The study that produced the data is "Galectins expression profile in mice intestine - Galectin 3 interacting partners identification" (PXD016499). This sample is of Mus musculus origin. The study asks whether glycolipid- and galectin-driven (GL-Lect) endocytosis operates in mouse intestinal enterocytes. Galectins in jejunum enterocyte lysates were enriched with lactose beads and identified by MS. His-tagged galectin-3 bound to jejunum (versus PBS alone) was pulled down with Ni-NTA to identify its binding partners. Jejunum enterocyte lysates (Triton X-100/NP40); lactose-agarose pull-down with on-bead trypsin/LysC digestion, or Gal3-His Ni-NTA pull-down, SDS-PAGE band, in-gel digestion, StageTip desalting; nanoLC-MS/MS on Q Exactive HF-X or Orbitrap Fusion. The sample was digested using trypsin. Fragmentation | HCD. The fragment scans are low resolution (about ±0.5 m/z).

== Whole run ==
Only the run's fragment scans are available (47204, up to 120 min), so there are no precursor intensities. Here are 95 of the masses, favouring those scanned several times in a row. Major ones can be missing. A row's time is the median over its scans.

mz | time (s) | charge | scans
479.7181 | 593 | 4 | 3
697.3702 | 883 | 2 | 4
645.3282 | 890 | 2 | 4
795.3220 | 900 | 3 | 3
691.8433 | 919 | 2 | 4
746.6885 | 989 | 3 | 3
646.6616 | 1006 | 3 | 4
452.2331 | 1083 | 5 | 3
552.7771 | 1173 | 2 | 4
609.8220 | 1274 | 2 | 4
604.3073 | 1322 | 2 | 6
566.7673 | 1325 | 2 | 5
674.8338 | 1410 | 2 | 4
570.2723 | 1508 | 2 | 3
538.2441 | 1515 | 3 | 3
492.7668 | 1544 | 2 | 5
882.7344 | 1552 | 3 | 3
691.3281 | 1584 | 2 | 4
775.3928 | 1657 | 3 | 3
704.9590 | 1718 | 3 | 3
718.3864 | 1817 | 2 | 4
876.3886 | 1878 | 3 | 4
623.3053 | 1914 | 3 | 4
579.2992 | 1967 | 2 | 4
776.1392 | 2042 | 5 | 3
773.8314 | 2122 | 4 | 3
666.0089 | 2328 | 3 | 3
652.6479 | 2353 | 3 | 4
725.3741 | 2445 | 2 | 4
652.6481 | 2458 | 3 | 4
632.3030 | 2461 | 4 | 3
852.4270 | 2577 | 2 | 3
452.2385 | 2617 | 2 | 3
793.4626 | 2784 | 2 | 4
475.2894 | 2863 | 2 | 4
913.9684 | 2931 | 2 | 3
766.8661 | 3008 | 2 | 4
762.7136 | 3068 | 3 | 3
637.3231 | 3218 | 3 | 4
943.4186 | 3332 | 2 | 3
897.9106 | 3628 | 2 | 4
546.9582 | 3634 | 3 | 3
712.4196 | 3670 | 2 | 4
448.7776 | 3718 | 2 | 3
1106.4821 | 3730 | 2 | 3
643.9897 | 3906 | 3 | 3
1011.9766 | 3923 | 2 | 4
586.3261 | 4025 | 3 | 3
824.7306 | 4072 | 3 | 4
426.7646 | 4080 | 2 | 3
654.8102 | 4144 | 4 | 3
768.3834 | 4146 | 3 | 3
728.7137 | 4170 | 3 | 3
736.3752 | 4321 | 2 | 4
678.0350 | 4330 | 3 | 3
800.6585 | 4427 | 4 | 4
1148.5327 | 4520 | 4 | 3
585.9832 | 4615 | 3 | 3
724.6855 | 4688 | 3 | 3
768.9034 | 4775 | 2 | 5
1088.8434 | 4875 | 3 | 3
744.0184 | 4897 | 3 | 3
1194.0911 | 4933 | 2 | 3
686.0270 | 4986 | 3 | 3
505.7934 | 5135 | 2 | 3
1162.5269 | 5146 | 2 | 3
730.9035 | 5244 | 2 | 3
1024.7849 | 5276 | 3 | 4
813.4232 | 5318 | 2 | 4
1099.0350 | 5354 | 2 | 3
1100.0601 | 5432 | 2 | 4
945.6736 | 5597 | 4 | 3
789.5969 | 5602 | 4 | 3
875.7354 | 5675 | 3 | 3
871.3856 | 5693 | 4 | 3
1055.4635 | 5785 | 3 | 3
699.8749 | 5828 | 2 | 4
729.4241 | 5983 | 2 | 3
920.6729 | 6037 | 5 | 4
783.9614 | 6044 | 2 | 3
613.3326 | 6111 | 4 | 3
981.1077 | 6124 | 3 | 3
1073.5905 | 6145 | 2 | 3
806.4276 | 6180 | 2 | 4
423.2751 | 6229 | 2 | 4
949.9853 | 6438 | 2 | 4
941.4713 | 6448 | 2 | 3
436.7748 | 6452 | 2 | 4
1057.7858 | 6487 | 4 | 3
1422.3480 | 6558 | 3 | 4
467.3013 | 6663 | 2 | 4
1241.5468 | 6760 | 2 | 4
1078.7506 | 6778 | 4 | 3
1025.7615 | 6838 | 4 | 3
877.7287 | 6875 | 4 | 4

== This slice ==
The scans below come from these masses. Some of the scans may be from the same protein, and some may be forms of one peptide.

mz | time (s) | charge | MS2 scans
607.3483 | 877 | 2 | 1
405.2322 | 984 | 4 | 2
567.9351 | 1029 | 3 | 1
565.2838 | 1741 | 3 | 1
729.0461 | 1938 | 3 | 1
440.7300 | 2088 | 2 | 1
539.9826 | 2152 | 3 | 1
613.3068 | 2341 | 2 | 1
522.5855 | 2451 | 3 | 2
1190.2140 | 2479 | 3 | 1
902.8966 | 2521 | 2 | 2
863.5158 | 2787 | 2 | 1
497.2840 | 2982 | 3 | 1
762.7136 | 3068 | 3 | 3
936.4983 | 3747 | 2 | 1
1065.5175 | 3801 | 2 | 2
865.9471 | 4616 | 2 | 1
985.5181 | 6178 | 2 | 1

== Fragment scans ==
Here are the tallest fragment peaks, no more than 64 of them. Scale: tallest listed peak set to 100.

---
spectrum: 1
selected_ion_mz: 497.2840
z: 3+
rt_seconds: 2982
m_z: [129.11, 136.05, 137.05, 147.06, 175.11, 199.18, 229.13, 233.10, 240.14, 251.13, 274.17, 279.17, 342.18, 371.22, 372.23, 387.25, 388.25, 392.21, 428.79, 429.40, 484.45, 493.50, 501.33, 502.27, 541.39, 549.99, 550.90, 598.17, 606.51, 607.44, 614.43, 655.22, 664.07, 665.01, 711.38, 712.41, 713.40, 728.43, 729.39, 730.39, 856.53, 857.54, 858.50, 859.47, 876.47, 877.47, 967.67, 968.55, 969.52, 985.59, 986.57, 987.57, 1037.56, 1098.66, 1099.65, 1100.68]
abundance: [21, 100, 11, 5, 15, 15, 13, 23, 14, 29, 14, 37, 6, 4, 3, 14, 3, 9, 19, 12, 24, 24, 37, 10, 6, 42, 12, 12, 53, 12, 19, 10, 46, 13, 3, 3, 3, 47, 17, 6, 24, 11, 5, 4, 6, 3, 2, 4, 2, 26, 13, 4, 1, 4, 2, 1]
Proposed peptides:
- YDLLEKNINIVR | confident, 99%
From: Aconitate hydratase, mitochondrial (Aco2, Q99KI0)
Peak labels: 175.11 = y1 | 274.17 = y2 | 387.25 = y3 | 501.33 = y4 | 614.43 = y5 | 728.43 = y6 | 856.53 = y7 | 428.79 = y7²⁺ | 985.59 = y8 | 493.50 = y8²⁺ | 1098.66 = y9 | 549.99 = y9²⁺ | 606.51 = y10²⁺ | 664.07 = y11²⁺ | 279.17 = b2 | 392.21 = b3 | 876.47 = b7 | 711.38 = y6-NH3 | 968.55 = y8-NH3 | 484.45 = y8-H2O²⁺ | 251.13 = a2 or y4²⁺ | 136.05 = immonium Y | 388.25 = y3+i | 502.27 = y4+i | 729.39 = y6+i | 857.54 = y7+i | 877.47 = b7+i | 969.52 = y8-NH3+i | 986.57 = y8+i | 1099.65 = y9+i

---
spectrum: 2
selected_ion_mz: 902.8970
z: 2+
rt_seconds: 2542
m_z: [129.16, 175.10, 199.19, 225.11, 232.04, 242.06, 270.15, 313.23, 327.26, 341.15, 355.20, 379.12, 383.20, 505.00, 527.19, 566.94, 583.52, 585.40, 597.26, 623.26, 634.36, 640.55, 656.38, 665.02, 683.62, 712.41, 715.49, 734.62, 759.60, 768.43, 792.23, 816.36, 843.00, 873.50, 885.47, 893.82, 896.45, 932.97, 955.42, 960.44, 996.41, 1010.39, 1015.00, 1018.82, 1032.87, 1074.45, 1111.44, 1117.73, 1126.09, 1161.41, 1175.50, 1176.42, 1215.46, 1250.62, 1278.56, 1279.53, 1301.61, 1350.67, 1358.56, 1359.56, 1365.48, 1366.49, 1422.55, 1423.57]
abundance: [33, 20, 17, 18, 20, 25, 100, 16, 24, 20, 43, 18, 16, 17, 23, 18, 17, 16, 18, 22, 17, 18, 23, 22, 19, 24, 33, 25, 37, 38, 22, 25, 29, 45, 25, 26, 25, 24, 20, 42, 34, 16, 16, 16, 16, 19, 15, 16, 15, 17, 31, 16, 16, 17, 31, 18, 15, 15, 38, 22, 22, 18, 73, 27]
Proposed peptides:
- VGLIGSCTNSSYEDM[+15.9949]GR | fairly confident, 90%
From: Aconitate hydratase, mitochondrial (Aco2, Q99KI0)
Peak labels: 175.10 = y1 | 232.04 = y2 | 379.12 = y3 | 623.26 = y5 | 873.50 = y7 | 960.44 = y8 | 1074.45 = y9 | 1175.50 = y10 | 1278.56 = y11 | 1365.48 = y12 | 683.62 = y12²⁺ | 1422.55 = y13 | 768.43 = y14²⁺ | 270.15 = b3 | 383.20 = b4 | 527.19 = b6 | 129.16 = a2 | 242.06 = a3 | 355.20 = a4 | 893.82 = parent-H2O²⁺ | 1176.42 = y10+i | 1279.53 = y11+i | 1366.49 = y12+i | 1423.57 = y13+i

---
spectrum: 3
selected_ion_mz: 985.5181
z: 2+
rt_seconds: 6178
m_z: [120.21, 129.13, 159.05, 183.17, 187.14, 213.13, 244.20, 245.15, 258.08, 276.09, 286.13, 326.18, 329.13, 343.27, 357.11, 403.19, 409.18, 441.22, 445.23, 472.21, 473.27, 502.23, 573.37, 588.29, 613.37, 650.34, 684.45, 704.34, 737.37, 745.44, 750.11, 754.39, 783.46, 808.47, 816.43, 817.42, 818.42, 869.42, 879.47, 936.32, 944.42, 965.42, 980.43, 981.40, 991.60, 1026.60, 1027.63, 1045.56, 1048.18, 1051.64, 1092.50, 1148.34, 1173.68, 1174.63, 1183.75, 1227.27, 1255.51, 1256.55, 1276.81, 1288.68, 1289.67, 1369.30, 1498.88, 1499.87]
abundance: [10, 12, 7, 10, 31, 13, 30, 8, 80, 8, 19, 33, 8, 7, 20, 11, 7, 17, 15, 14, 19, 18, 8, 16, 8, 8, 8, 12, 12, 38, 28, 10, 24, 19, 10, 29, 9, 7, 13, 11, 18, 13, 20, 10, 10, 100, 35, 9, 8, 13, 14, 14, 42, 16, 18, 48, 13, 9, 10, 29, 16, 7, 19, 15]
Proposed peptides:
- DAAVDPIDFPLAPAYAVPK | confident, 99%
From: Acetyl-CoA acetyltransferase, mitochondrial (Acat1, Q8QZT1)
Peak labels: 244.20 = y2 | 343.27 = y3 | 745.44 = y7 | 816.43 = y8 | 1026.60 = y10 | 1173.68 = y11 | 1288.68 = y12 | 1498.88 = y14 | 750.11 = y14²⁺ | 187.14 = b2 | 258.08 = b3 | 357.11 = b4 | 472.21 = b5 | 944.42 = b9 | 129.13 = y1-H2O | 326.18 = y3-NH3 | 159.05 = a2 | 329.13 = a4 | 120.21 = immonium F | 1027.63 = y10+i | 1174.63 = y11+i | 1289.67 = y12+i | 1499.87 = y14+i

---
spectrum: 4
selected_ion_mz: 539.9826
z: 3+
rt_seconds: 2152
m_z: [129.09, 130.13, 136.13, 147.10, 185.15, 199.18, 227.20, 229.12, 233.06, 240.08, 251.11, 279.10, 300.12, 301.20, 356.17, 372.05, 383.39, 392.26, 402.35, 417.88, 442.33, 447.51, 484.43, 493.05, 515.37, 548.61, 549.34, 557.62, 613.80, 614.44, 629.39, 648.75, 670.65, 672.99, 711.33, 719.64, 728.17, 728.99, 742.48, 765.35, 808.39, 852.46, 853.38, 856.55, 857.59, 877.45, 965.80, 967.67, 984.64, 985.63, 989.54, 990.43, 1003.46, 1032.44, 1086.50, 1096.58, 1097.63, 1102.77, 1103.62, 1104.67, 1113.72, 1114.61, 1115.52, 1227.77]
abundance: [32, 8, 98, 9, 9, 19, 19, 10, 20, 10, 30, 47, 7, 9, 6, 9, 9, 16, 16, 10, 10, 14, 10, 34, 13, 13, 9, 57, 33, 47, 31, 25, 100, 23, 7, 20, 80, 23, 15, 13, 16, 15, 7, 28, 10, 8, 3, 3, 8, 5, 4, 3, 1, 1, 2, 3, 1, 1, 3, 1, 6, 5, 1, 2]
Relative to scan 1, this peptide measures about 128.10 Da heavier. Shared peaks include that scan's b2 and b3. Shifted by that mass: that scan's y2 to 402.35 (y3 here), y3 to 515.37 (y4 here), y4 to 629.39 (y5 here), y5 to 742.48 (y6 here), y6 to 856.55 (y7 here).
Proposed peptides:
- YDLLEKNINIVRK | confident, 99%
From: Aconitate hydratase, mitochondrial (Aco2, Q99KI0)
Peak labels: 147.10 = y1 | 402.35 = y3 | 515.37 = y4 | 629.39 = y5 | 742.48 = y6 | 856.55 = y7 | 984.64 = y8 | 493.05 = y8²⁺ | 1113.72 = y9 | 557.62 = y9²⁺ | 613.80 = y10²⁺ | 670.65 = y11²⁺ | 447.51 = y11³⁺ | 728.17 = y12²⁺ | 279.10 = b2 | 392.26 = b3 | 989.54 = b8 | 1103.62 = b9 | 129.09 = y1-H2O | 967.67 = y8-NH3 | 1096.58 = y9-NH3 | 251.11 = a2 | 372.05 = y6²⁺ or y9³⁺ | 136.13 = immonium Y | 857.59 = y7+i | 985.63 = y8+i | 990.43 = b8+i | 1097.63 = y9-NH3+i | 1104.67 = b9+i | 1114.61 = y9+i

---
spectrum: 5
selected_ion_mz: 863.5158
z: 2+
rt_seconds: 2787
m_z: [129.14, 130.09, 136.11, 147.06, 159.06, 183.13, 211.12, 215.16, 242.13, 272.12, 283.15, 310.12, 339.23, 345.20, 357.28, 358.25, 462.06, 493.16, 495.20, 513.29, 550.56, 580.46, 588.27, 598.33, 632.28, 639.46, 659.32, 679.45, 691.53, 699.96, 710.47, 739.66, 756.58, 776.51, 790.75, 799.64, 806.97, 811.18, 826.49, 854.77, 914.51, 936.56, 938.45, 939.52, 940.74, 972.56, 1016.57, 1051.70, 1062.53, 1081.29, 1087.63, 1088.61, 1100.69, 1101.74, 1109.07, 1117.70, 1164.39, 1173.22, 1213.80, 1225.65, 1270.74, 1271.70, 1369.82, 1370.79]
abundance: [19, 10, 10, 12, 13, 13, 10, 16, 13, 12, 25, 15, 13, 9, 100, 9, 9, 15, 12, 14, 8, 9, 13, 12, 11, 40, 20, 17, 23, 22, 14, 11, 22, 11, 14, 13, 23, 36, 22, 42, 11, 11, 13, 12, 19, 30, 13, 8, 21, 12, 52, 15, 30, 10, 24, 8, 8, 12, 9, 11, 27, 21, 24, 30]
Proposed peptides:
- LTIQGLKDFAPGKPLK | confident, 99%
From: Aconitate hydratase, mitochondrial (Aco2, Q99KI0)
Peak labels: 147.06 = y1 | 357.28 = y3 | 639.46 = y6 | 710.47 = y7 | 972.56 = y9 | 1100.69 = y10 | 1213.80 = y11 | 1270.74 = y12 | 699.96 = y13²⁺ | 756.58 = y14²⁺ | 806.97 = y15²⁺ | 215.16 = b2 | 513.29 = b5 | 1016.57 = b9 | 1087.63 = b10 | 1369.82 = b13 | 129.14 = y1-H2O | 242.13 = y2-H2O | 339.23 = y3-H2O | 598.33 = a6 or y11-H2O²⁺ | 854.77 = parent-H2O²⁺ | 358.25 = y3+i | 1088.61 = b10+i | 1101.74 = y10+i | 1271.70 = y12+i

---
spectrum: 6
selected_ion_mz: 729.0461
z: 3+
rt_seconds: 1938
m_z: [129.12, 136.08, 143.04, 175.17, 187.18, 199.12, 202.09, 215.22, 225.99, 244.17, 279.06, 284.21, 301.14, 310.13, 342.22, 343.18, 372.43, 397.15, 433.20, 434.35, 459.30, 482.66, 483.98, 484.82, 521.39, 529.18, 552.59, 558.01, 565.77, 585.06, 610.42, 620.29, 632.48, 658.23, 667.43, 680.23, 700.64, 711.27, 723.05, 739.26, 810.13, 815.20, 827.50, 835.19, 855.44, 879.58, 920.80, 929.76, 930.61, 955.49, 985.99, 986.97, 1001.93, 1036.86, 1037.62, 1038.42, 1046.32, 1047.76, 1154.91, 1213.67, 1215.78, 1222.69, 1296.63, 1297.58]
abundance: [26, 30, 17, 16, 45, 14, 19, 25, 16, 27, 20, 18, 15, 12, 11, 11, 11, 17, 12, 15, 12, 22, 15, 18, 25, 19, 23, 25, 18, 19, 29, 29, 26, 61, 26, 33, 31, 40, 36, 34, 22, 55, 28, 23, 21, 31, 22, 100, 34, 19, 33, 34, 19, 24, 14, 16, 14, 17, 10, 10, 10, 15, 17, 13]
Proposed peptides:
- LTITQDGNKFTVKESSNFR | confident, 99%
From: Fatty acid-binding protein, intestinal (Fabp2, P55050)
Peak labels: 175.17 = y1 | 739.26 = y6 | 434.35 = y7²⁺ | 483.98 = y8²⁺ | 815.20 = y14²⁺ | 929.76 = y16²⁺ | 620.29 = y16³⁺ | 985.99 = y17²⁺ | 1036.86 = y18²⁺ | 215.22 = b2 | 187.18 = a2 | 610.42 = y5 or b11²⁺ | 723.05 = parent-H2O³⁺

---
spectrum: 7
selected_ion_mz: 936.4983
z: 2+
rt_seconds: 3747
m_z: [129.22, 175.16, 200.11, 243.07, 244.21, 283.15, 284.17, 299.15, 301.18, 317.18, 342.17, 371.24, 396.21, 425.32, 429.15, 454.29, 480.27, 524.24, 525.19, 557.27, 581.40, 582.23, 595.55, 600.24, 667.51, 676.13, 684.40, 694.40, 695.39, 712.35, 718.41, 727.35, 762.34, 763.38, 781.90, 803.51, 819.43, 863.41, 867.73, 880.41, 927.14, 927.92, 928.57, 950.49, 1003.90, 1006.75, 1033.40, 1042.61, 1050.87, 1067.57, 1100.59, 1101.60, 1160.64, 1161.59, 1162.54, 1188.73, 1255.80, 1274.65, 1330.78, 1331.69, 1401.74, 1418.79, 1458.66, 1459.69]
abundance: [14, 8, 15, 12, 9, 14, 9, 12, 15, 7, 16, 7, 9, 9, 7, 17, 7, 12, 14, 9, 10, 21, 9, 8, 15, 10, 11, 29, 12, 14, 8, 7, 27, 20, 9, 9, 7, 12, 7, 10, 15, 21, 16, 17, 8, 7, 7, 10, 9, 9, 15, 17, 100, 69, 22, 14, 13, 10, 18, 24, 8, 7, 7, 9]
Proposed peptides:
- QATLGAGLPISTPCTTVNK | fairly confident, 90%
From: Acetyl-CoA acetyltransferase, mitochondrial (Acat1, Q8QZT1)
Peak labels: 762.34 = y7 | 863.41 = y8 | 950.49 = y9 | 1160.64 = y11 | 1330.78 = y13 | 1401.74 = y14 | 1458.66 = y15 | 200.11 = b2 | 301.18 = b3 | 712.35 = b8 | 129.22 = y1-H2O | 342.17 = y3-H2O | 283.15 = b3-H2O | 396.21 = b4-H2O | 454.29 = b5-NH3 | 524.24 = b6-H2O | 525.19 = b6-NH3 | 581.40 = b7-H2O | 582.23 = b7-NH3 | 694.40 = b8-H2O | 684.40 = a8 | 1161.59 = y11+i

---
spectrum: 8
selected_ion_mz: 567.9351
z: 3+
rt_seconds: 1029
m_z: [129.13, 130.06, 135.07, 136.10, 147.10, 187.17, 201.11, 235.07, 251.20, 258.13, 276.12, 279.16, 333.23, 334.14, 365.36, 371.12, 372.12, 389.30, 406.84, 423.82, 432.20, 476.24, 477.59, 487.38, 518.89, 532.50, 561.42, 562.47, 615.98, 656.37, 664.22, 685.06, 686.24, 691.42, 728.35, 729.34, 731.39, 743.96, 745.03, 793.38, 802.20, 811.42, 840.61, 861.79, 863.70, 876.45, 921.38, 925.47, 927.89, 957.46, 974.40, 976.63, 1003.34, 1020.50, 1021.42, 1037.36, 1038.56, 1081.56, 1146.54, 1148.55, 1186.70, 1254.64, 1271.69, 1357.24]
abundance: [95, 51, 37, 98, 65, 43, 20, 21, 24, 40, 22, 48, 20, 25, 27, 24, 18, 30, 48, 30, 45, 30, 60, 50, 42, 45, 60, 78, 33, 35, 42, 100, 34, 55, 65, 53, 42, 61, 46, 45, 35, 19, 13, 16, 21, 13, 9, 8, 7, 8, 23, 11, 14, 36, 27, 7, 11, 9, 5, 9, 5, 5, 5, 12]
Proposed peptides:
- VDRNENYEKFMEK | confident, 99%
From: Fatty acid-binding protein, intestinal (Fabp2, P55050)
Peak labels: 147.10 = y1 | 276.12 = y2 | 811.42 = y6 | 974.40 = y7 | 802.20 = y12²⁺ | 371.12 = b3 | 728.35 = b6 | 1020.50 = b8 | 1148.55 = b9 | 476.24 = b11³⁺ | 129.13 = y1-H2O | 389.30 = y3-H2O | 957.46 = y7-NH3 | 187.17 = a2 | 136.10 = immonium Y | 1021.42 = b8+i

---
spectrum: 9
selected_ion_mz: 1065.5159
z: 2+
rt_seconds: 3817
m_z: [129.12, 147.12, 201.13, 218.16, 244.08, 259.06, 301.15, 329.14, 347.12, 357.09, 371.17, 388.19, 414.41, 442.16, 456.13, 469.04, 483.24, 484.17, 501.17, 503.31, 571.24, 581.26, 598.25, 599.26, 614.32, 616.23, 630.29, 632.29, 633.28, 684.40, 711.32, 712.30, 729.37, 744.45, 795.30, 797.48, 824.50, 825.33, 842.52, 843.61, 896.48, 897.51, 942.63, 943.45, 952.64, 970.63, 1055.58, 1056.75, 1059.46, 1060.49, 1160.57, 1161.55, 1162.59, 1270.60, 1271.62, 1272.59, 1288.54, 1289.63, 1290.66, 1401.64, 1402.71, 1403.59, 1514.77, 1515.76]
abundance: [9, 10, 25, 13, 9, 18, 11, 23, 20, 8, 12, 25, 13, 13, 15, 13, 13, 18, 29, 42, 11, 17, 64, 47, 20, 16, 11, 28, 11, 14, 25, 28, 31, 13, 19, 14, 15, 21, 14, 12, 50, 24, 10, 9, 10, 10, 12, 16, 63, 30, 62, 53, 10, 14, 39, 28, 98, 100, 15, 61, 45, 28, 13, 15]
Proposed peptides:
- EVSGNELIQTYTYEGVEAK | confident, 99%
From: Fatty acid-binding protein, intestinal (Fabp2, P55050)
Peak labels: 147.12 = y1 | 218.16 = y2 | 347.12 = y3 | 503.31 = y5 | 632.29 = y6 | 795.30 = y7 | 896.48 = y8 | 1059.46 = y9 | 1160.57 = y10 | 581.26 = y10²⁺ | 1288.54 = y11 | 1401.64 = y12 | 1514.77 = y13 | 616.23 = b6 | 729.37 = b7 | 842.52 = b8 | 129.12 = y1-H2O | 329.14 = y3-H2O | 614.32 = y6-H2O | 1270.60 = y11-H2O | 1271.62 = y11-NH3 | 598.25 = b6-H2O | 711.32 = b7-H2O | 712.30 = b7-NH3 | 824.50 = b8-H2O | 825.33 = b8-NH3 | 201.13 = a2 or y2-NH3 | 1056.75 = parent-H2O²⁺ | 633.28 = y6+i | 897.51 = y8+i | 1060.49 = y9+i | 1161.55 = y10+i | 1272.59 = y11-NH3+i | 1402.71 = y12+i | 1515.76 = y13+i

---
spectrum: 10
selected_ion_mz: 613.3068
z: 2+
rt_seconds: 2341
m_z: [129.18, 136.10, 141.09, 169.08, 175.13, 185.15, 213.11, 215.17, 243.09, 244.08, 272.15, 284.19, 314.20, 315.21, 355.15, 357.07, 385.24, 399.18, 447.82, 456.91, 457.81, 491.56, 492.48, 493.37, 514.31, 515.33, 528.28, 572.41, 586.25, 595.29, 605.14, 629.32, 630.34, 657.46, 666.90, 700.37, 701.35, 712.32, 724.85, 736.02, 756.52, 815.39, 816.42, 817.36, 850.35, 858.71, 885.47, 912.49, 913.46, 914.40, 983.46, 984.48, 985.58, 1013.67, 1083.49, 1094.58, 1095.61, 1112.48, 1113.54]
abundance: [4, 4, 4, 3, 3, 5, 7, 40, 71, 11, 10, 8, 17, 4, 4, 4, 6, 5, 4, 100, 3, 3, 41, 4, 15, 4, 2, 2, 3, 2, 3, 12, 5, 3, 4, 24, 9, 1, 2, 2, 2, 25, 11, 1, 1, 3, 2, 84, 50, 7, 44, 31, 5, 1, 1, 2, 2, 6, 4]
Proposed peptides:
- LEAPDADELPR | confident, 99%
From: Aconitate hydratase, mitochondrial (Aco2, Q99KI0)
Peak labels: 175.13 = y1 | 272.15 = y2 | 385.24 = y3 | 514.31 = y4 | 629.32 = y5 | 700.37 = y6 | 815.39 = y7 | 912.49 = y8 | 456.91 = y8²⁺ | 983.46 = y9 | 492.48 = y9²⁺ | 1112.48 = y10 | 243.09 = b2 | 314.20 = b3 | 712.32 = b7 | 1094.58 = y10-H2O | 215.17 = a2 | 515.33 = y4+i | 630.34 = y5+i | 701.35 = y6+i | 816.42 = y7+i | 913.46 = y8+i | 984.48 = y9+i | 1095.61 = y10-H2O+i | 1113.54 = y10+i

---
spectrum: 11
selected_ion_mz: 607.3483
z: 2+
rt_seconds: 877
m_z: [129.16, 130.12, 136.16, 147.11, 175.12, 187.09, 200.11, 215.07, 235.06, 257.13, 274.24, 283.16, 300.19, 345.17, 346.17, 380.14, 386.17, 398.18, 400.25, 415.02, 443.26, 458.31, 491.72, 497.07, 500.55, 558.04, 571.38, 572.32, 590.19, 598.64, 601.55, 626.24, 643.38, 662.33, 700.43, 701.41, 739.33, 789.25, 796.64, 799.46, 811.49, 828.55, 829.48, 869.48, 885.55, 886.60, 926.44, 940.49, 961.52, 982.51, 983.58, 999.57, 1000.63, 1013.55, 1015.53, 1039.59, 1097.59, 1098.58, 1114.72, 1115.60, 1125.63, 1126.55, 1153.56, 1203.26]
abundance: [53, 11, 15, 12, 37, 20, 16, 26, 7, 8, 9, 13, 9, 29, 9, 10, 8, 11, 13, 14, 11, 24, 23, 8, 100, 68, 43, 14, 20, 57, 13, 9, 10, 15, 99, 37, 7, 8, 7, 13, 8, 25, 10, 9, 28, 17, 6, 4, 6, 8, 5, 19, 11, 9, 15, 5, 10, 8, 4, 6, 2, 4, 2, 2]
Proposed peptides:
- VDNGKELIAVR | confident, 99%
From: Fatty acid-binding protein, intestinal (Fabp2, P55050)
Peak labels: 175.12 = y1 | 274.24 = y2 | 345.17 = y3 | 458.31 = y4 | 571.38 = y5 | 700.43 = y6 | 828.55 = y7 | 415.02 = y7²⁺ | 885.55 = y8 | 443.26 = y8²⁺ | 999.57 = y9 | 500.55 = y9²⁺ | 1114.72 = y10 | 558.04 = y10²⁺ | 215.07 = b2 | 386.17 = b4 | 643.38 = b6 | 869.48 = b8 | 940.49 = b9 | 1039.59 = b10 | 257.13 = y2-NH3 | 811.49 = y7-NH3 | 1097.59 = y10-NH3 | 626.24 = b6-NH3 | 739.33 = b7-NH3 | 187.09 = a2 | 598.64 = parent-H2O²⁺ | 572.32 = y5+i | 701.41 = y6+i | 829.48 = y7+i | 886.60 = y8+i | 1000.63 = y9+i | 1098.58 = y10-NH3+i

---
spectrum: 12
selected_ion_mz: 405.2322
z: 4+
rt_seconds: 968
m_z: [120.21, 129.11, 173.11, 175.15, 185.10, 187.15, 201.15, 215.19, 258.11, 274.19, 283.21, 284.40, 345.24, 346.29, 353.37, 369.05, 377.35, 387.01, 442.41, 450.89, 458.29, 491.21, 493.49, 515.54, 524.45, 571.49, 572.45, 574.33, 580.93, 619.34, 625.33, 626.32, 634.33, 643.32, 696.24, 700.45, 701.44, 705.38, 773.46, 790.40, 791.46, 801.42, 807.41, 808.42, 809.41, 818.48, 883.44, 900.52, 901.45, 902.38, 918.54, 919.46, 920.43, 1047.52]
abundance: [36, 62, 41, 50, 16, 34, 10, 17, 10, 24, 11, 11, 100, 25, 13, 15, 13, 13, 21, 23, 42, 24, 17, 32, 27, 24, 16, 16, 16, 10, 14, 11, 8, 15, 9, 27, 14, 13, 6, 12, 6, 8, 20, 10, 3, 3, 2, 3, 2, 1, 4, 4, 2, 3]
Compared with scan 11, the neutral mass is about 404.22 Da heavier. Shared peaks include that scan's y1, y2, y3, y4, y5 and y6. Shifted by that mass: scan 11's b2 to 619.34 (b5 here), b4 to 790.40 (b7 here), b6 to 1047.52 (b9 here).
Proposed peptides:
- FTRVDNGKELIAVR | confident, 99%
From: Fatty acid-binding protein, intestinal (Fabp2, P55050)
Peak labels: 175.15 = y1 | 274.19 = y2 | 345.24 = y3 | 173.11 = y3²⁺ | 458.29 = y4 | 571.49 = y5 | 700.45 = y6 | 619.34 = b5 | 790.40 = b7 | 918.54 = b8 | 1047.52 = b9 | 524.45 = b9²⁺ | 580.93 = b10²⁺ | 773.46 = b7-NH3 | 900.52 = b8-H2O | 450.89 = b8-H2O²⁺ | 515.54 = b9-H2O²⁺ | 705.38 = a6 | 491.21 = y13³⁺ or y9-H2O²⁺ | 120.21 = immonium F | 701.44 = y6+i | 791.46 = b7+i

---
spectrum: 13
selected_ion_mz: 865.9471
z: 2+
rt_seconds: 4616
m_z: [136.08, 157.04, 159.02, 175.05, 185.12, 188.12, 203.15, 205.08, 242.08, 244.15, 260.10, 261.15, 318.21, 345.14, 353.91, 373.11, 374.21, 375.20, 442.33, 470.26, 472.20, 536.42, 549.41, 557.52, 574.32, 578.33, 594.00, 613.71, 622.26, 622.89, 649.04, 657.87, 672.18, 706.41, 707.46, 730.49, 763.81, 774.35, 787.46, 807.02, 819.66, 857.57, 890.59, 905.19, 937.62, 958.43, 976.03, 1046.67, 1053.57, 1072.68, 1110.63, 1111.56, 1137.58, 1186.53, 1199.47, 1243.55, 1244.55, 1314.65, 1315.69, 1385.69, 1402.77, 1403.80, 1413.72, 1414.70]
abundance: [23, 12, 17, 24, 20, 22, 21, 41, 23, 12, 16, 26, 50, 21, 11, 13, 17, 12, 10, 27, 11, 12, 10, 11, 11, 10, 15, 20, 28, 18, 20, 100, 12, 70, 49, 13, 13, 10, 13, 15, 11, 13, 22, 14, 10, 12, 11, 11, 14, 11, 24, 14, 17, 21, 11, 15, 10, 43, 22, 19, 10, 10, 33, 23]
Proposed peptides:
- LRAEPGYGNLDGAVLW | confident, 99%
From: Oxysterol-binding protein (Osbpl7, A2A716)
Peak labels: 205.08 = y1 | 318.21 = y2 | 470.26 = b4 | 787.46 = b7 | 958.43 = b9 | 536.42 = b10²⁺ | 1186.53 = b11 | 1243.55 = b12 | 1314.65 = b13 | 657.87 = b13²⁺ | 1413.72 = b14 | 549.41 = b5-H2O | 1053.57 = b10-H2O | 442.33 = a4 | 1385.69 = a14 | 136.08 = immonium Y | 159.02 = immonium W | 1315.69 = b13+i | 1414.70 = b14+i

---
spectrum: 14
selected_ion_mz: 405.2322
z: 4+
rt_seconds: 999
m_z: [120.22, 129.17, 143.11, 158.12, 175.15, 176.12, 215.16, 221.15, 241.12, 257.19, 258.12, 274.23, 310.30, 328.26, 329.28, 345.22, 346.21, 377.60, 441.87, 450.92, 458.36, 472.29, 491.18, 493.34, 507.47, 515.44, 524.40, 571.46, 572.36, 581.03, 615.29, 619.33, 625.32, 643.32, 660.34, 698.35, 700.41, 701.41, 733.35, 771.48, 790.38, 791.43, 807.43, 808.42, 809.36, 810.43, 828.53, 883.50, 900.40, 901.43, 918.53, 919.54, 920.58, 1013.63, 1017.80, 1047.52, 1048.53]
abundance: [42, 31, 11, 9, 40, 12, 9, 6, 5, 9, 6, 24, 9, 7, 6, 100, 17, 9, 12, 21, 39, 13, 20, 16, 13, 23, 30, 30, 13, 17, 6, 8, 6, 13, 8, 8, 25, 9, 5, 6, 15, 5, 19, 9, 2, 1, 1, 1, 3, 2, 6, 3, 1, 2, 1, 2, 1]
Same precursor as scan 12. Shared peaks include that scan's b9²⁺, b10²⁺, y1, y2, y3, y4, y5 and y6.
Proposed peptides:
- FTRVDNGKELIAVR | confident, 99%
From: Fatty acid-binding protein, intestinal (Fabp2, P55050)
Peak labels: 175.15 = y1 | 274.23 = y2 | 345.22 = y3 | 458.36 = y4 | 571.46 = y5 | 700.41 = y6 | 828.53 = y7 | 619.33 = b5 | 310.30 = b5²⁺ | 733.35 = b6 | 790.38 = b7 | 918.53 = b8 | 1047.52 = b9 | 524.40 = b9²⁺ | 581.03 = b10²⁺ | 158.12 = y1-NH3 | 257.19 = y2-NH3 | 328.26 = y3-NH3 | 900.40 = b8-H2O | 450.92 = b8-H2O²⁺ | 515.44 = b9-H2O²⁺ | 221.15 = a2 | 491.18 = y13³⁺ or y9-H2O²⁺ | 120.22 = immonium F | 572.36 = y5+i | 701.41 = y6+i | 791.43 = b7+i | 919.54 = b8+i | 1048.53 = b9+i

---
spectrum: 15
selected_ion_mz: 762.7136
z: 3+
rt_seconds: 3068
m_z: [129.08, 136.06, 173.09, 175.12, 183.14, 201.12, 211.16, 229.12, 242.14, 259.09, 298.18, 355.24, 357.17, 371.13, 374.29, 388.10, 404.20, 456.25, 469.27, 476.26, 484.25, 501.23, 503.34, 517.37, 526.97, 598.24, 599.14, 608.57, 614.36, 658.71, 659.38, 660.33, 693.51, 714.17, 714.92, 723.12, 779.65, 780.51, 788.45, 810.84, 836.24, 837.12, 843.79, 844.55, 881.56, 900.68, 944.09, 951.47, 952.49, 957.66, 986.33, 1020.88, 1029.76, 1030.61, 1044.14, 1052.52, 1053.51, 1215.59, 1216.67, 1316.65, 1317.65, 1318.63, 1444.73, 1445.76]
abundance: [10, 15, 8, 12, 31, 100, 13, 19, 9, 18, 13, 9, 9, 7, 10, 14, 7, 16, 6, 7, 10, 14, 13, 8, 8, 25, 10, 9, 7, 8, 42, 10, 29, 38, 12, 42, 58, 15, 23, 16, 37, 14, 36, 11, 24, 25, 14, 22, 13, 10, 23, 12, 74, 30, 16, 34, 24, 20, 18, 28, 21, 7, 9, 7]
Against scan 9, the neutral mass is about 156.10 Da heavier. Moved by the same mass: scan 9's y2 to 374.29 (y3 here), y3 to 503.34 (y4 here), y5 to 659.38 (y6 here), y6 to 788.45 (y7 here), y7 to 951.47 (y8 here).
Proposed peptides:
- EVSGNELIQTYTYEGVEAKR | confident, 99%
From: Fatty acid-binding protein, intestinal (Fabp2, P55050)
Peak labels: 175.12 = y1 | 374.29 = y3 | 503.34 = y4 | 659.38 = y6 | 788.45 = y7 | 951.47 = y8 | 1052.52 = y9 | 526.97 = y9²⁺ | 1215.59 = y10 | 608.57 = y10²⁺ | 1316.65 = y11 | 658.71 = y11²⁺ | 1444.73 = y12 | 723.12 = y12²⁺ | 779.65 = y13²⁺ | 836.24 = y14²⁺ | 900.68 = y15²⁺ | 957.66 = y16²⁺ | 986.33 = y17²⁺ | 1029.76 = y18²⁺ | 229.12 = b2 | 211.16 = b2-H2O | 298.18 = b3-H2O | 355.24 = b4-H2O | 469.27 = b5-H2O | 598.24 = b6-H2O | 201.12 = a2 | 136.06 = immonium Y | 599.14 = b6-H2O+i | 660.33 = y6+i | 1053.51 = y9+i | 1216.67 = y10+i | 1445.76 = y12+i

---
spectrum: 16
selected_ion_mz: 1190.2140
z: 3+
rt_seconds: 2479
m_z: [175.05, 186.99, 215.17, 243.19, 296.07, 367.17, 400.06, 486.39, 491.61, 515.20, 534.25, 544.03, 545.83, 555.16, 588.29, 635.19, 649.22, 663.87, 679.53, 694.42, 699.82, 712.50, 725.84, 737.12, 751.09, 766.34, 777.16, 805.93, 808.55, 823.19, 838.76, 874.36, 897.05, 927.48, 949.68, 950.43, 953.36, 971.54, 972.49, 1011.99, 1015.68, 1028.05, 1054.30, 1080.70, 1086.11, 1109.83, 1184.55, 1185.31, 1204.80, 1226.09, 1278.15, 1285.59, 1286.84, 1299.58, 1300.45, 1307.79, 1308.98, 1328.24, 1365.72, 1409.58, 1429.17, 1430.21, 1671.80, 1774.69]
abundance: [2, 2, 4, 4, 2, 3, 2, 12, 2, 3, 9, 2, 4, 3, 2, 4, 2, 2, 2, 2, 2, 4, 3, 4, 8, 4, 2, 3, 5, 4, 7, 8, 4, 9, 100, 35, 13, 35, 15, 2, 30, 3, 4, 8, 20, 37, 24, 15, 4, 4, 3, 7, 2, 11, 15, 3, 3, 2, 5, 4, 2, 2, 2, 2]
Against scan 10, the neutral mass is about 2343.02 Da heavier. The peaks in common include scan 10's b2, b7 and y1.
Proposed peptides:
- LEAPDADELPRSDFDPGQDTYQHPPKDSSGQR | fairly confident, 90%
From: Aconitate hydratase, mitochondrial (Aco2, Q99KI0)
Peak labels: 175.05 = y1 | 534.25 = y5 | 649.22 = y6 | 874.36 = y8 | 971.54 = y9 | 486.39 = y9²⁺ | 751.09 = y13²⁺ | 808.55 = y14²⁺ | 949.68 = y17²⁺ | 1080.70 = y19²⁺ | 1429.17 = y25²⁺ | 1109.83 = y30³⁺ | 243.19 = b2 | 712.50 = b7 | 1409.58 = b13 | 1671.80 = b15 | 694.42 = b7-H2O | 215.17 = a2 | 953.36 = y25³⁺ or y9-H2O | 1184.55 = parent-H2O³⁺ | 972.49 = y9+i

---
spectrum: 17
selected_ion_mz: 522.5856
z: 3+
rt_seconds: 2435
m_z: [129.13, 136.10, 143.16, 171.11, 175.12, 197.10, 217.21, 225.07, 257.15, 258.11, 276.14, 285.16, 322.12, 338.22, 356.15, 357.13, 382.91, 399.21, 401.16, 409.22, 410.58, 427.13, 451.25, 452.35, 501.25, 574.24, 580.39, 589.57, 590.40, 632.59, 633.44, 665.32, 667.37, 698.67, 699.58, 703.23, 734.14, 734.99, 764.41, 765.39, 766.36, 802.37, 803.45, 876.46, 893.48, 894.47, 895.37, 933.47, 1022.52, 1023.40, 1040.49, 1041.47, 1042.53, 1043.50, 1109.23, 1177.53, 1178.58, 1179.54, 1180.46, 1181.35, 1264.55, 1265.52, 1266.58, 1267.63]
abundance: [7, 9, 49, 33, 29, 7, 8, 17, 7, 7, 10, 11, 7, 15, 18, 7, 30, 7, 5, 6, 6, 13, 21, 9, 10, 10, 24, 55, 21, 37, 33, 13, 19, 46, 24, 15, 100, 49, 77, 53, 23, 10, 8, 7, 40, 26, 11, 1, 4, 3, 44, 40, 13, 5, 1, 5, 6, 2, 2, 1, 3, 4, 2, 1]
Proposed peptides:
- VAMSHFEPSEYIR | confident, 99%
From: Aconitate hydratase, mitochondrial (Aco2, Q99KI0)
Peak labels: 175.12 = y1 | 451.25 = y3 | 580.39 = y4 | 667.37 = y5 | 764.41 = y6 | 382.91 = y6²⁺ | 893.48 = y7 | 1040.49 = y8 | 1177.53 = y9 | 589.57 = y9²⁺ | 1264.55 = y10 | 632.59 = y10²⁺ | 698.67 = y11²⁺ | 734.14 = y12²⁺ | 171.11 = b2 | 802.37 = b7 | 876.46 = y7-NH3 | 1022.52 = y8-H2O | 285.16 = b3-NH3 | 143.16 = a2 | 136.10 = immonium Y | 452.35 = y3+i | 894.47 = y7+i | 1023.40 = y8-H2O+i

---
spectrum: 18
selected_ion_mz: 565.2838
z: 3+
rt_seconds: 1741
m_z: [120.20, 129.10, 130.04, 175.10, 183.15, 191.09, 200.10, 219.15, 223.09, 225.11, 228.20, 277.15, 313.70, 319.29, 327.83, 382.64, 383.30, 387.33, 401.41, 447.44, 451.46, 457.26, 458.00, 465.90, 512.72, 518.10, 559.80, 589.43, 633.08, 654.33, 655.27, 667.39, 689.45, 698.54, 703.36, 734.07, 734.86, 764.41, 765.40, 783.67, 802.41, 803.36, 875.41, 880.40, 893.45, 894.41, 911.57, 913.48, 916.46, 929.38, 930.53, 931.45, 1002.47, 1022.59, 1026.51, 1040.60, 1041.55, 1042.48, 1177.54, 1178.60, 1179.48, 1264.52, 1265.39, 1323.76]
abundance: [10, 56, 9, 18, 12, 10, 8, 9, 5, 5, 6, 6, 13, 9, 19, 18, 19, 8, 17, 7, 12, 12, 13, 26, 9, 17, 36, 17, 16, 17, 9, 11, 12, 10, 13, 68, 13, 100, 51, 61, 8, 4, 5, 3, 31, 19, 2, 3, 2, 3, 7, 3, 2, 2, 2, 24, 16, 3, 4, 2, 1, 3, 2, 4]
Compared with scan 17, this peptide measures about 128.09 Da heavier. The peaks in common include that scan's y7, y8, y9, y9²⁺, y10, y10²⁺, y11²⁺ and y12²⁺. Moved by the same mass: scan 17's b7 to 930.53 (b8 here).
Proposed peptides:
- KVAMSHFEPSEYIR | confident, 99%
From: Aconitate hydratase, mitochondrial (Aco2, Q99KI0)
Peak labels: 175.10 = y1 | 451.46 = y3 | 667.39 = y5 | 764.41 = y6 | 382.64 = y6²⁺ | 893.45 = y7 | 447.44 = y7²⁺ | 1040.60 = y8 | 1177.54 = y9 | 589.43 = y9²⁺ | 1264.52 = y10 | 633.08 = y10²⁺ | 698.54 = y11²⁺ | 734.07 = y12²⁺ | 783.67 = y13²⁺ | 228.20 = b2 | 654.33 = b6 | 327.83 = b6²⁺ | 401.41 = b7²⁺ | 930.53 = b8 | 465.90 = b8²⁺ | 875.41 = y7-H2O | 689.45 = y11-H2O²⁺ | 913.48 = b8-NH3 | 200.10 = a2 | 120.20 = immonium F | 655.27 = b6+i | 765.40 = y6+i | 894.41 = y7+i | 931.45 = b8+i | 1041.55 = y8+i | 1178.60 = y9+i | 1265.39 = y10+i

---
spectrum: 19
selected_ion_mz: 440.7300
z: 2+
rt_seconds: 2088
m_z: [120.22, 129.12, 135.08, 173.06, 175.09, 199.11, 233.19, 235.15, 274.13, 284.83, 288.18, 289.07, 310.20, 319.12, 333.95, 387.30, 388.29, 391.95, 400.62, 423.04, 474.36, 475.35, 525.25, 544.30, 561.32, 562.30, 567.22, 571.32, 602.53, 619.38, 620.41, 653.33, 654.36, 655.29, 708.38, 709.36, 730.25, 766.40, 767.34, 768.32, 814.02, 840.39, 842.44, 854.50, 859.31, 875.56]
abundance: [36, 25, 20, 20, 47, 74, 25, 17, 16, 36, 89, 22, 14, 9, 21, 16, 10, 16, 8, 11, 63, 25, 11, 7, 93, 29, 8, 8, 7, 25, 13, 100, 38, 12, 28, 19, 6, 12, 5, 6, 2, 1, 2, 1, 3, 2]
Proposed peptides:
- ATFLEGSR | confident, 98%
From: Putative Polycomb group protein ASXL3 (Asxl3, Q8C4A5)
Peak labels: 175.09 = y1 | 319.12 = y3 | 561.32 = y5 | 708.38 = y6 | 173.06 = b2 | 562.30 = b5 | 619.38 = b6 | 120.22 = immonium F | 620.41 = b6+i

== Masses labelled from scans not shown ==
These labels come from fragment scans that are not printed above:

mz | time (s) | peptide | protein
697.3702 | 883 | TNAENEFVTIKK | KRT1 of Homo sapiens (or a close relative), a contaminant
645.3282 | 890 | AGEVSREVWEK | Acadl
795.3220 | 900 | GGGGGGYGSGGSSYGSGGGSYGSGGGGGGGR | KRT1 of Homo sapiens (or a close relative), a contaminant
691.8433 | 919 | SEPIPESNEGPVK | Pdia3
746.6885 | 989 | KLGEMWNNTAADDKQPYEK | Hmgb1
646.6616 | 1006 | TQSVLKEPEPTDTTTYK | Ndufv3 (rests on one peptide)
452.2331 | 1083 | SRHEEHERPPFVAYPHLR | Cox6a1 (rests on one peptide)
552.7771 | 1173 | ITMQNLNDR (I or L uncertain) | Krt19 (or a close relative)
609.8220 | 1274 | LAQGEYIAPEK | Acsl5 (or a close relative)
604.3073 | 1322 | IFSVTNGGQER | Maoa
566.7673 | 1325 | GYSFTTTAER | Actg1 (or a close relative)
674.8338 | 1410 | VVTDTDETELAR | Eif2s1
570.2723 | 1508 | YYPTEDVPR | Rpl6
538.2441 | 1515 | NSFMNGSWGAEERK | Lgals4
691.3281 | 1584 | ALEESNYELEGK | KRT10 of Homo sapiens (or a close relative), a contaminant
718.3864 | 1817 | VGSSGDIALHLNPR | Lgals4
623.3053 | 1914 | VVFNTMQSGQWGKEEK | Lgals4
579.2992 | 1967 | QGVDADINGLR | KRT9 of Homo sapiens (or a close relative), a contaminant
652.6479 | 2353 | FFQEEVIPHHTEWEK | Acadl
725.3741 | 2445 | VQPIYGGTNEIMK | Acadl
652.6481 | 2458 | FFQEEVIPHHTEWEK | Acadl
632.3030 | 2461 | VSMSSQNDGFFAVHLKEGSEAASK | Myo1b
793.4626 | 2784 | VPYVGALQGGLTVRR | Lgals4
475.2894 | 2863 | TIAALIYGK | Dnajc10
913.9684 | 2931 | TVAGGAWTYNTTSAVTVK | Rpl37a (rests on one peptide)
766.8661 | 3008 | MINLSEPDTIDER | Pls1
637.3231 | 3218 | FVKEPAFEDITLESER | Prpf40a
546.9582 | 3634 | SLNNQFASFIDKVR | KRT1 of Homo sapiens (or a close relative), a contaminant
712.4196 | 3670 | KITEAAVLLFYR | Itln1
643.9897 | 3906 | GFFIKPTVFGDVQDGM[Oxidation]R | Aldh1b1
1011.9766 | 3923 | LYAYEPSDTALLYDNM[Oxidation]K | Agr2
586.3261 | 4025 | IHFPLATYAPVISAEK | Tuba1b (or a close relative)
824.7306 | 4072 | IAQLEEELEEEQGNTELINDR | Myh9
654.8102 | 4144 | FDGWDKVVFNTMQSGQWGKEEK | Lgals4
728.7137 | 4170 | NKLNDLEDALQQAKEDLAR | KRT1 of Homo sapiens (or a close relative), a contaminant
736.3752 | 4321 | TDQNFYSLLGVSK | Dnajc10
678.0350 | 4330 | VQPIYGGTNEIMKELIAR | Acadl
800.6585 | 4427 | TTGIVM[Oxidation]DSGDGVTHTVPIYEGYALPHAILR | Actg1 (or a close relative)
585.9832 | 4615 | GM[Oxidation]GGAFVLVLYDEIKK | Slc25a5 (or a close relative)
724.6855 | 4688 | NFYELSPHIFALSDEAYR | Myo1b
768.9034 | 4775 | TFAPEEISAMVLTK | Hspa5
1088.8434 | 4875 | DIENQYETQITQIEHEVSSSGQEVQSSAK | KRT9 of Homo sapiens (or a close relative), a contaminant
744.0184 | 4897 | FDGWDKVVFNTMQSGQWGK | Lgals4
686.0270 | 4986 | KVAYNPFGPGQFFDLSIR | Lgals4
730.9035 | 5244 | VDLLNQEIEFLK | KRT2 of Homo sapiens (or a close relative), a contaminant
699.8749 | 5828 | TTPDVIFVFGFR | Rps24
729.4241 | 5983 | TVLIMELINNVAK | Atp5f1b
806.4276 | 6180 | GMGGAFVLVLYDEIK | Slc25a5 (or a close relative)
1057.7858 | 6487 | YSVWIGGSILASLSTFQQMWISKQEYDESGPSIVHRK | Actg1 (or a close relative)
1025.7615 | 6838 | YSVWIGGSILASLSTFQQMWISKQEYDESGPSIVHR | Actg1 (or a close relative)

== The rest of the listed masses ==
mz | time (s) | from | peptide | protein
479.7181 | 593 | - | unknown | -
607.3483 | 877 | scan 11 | VDNGKELIAVR | Fabp2
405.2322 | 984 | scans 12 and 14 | FTRVDNGKELIAVR | Fabp2
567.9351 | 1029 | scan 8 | VDRNENYEKFMEK | Fabp2
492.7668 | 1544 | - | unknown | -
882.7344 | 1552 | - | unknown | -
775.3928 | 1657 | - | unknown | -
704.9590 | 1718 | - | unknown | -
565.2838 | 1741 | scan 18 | KVAMSHFEPSEYIR | Aco2
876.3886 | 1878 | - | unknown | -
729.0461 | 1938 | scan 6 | LTITQDGNKFTVKESSNFR | Fabp2
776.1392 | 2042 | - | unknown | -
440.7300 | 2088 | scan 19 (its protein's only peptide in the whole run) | ATFLEGSR | Asxl3 (rests on one peptide)
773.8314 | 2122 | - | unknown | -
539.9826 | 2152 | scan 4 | YDLLEKNINIVRK | Aco2
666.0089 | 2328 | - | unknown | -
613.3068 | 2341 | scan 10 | LEAPDADELPR | Aco2
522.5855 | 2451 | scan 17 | VAMSHFEPSEYIR | Aco2
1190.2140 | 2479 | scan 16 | LEAPDADELPRSDFDPGQDTYQHPPKDSSGQR | Aco2
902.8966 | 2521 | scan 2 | VGLIGSCTNSSYEDM[+15.9949]GR | Aco2
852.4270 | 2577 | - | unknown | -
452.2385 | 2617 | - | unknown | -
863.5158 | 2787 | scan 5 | LTIQGLKDFAPGKPLK | Aco2
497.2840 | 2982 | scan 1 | YDLLEKNINIVR | Aco2
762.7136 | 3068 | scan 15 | EVSGNELIQTYTYEGVEAKR | Fabp2
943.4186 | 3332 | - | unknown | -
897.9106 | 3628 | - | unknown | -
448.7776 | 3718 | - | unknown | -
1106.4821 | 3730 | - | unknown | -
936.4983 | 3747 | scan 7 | QATLGAGLPISTPCTTVNK | Acat1
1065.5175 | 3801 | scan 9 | EVSGNELIQTYTYEGVEAK | Fabp2
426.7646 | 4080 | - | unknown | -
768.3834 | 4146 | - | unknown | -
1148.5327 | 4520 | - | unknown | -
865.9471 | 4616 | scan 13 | LRAEPGYGNLDGAVLW | Osbpl7
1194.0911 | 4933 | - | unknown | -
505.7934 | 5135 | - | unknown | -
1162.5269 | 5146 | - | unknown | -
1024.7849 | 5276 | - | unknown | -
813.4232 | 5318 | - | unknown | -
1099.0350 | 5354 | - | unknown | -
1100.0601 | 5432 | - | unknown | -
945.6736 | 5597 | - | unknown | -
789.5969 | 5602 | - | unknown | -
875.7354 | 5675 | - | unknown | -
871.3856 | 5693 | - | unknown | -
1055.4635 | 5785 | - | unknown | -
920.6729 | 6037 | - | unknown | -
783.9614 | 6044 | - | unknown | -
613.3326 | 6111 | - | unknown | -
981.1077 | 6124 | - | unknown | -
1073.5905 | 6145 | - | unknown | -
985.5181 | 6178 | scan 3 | DAAVDPIDFPLAPAYAVPK | Acat1
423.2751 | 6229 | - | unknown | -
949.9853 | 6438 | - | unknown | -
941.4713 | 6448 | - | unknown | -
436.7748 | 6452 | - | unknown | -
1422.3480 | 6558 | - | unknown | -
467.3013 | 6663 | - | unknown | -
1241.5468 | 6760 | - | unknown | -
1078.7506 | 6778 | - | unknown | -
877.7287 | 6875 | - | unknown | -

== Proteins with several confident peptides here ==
- Scans 1, 2, 4, 5, 10, 16, 17 and 18: 8 peptides of Aconitate hydratase, mitochondrial (Aco2, Q99KI0). These scans cover residues 31-57, 379-395, 524-555 and 724-739 of its 780 residues.
- Scans 3 and 7: 2 peptides of Acetyl-CoA acetyltransferase, mitochondrial (Acat1, Q8QZT1). These scans cover residues 103-121 and 314-332 of its 424 residues.
- Scans 6, 8, 9, 11, 12, 14 and 15: 6 peptides of Fatty acid-binding protein, intestinal (Fabp2, P55050). These scans cover residues 9-21, 39-57 and 94-127 of its 132 residues.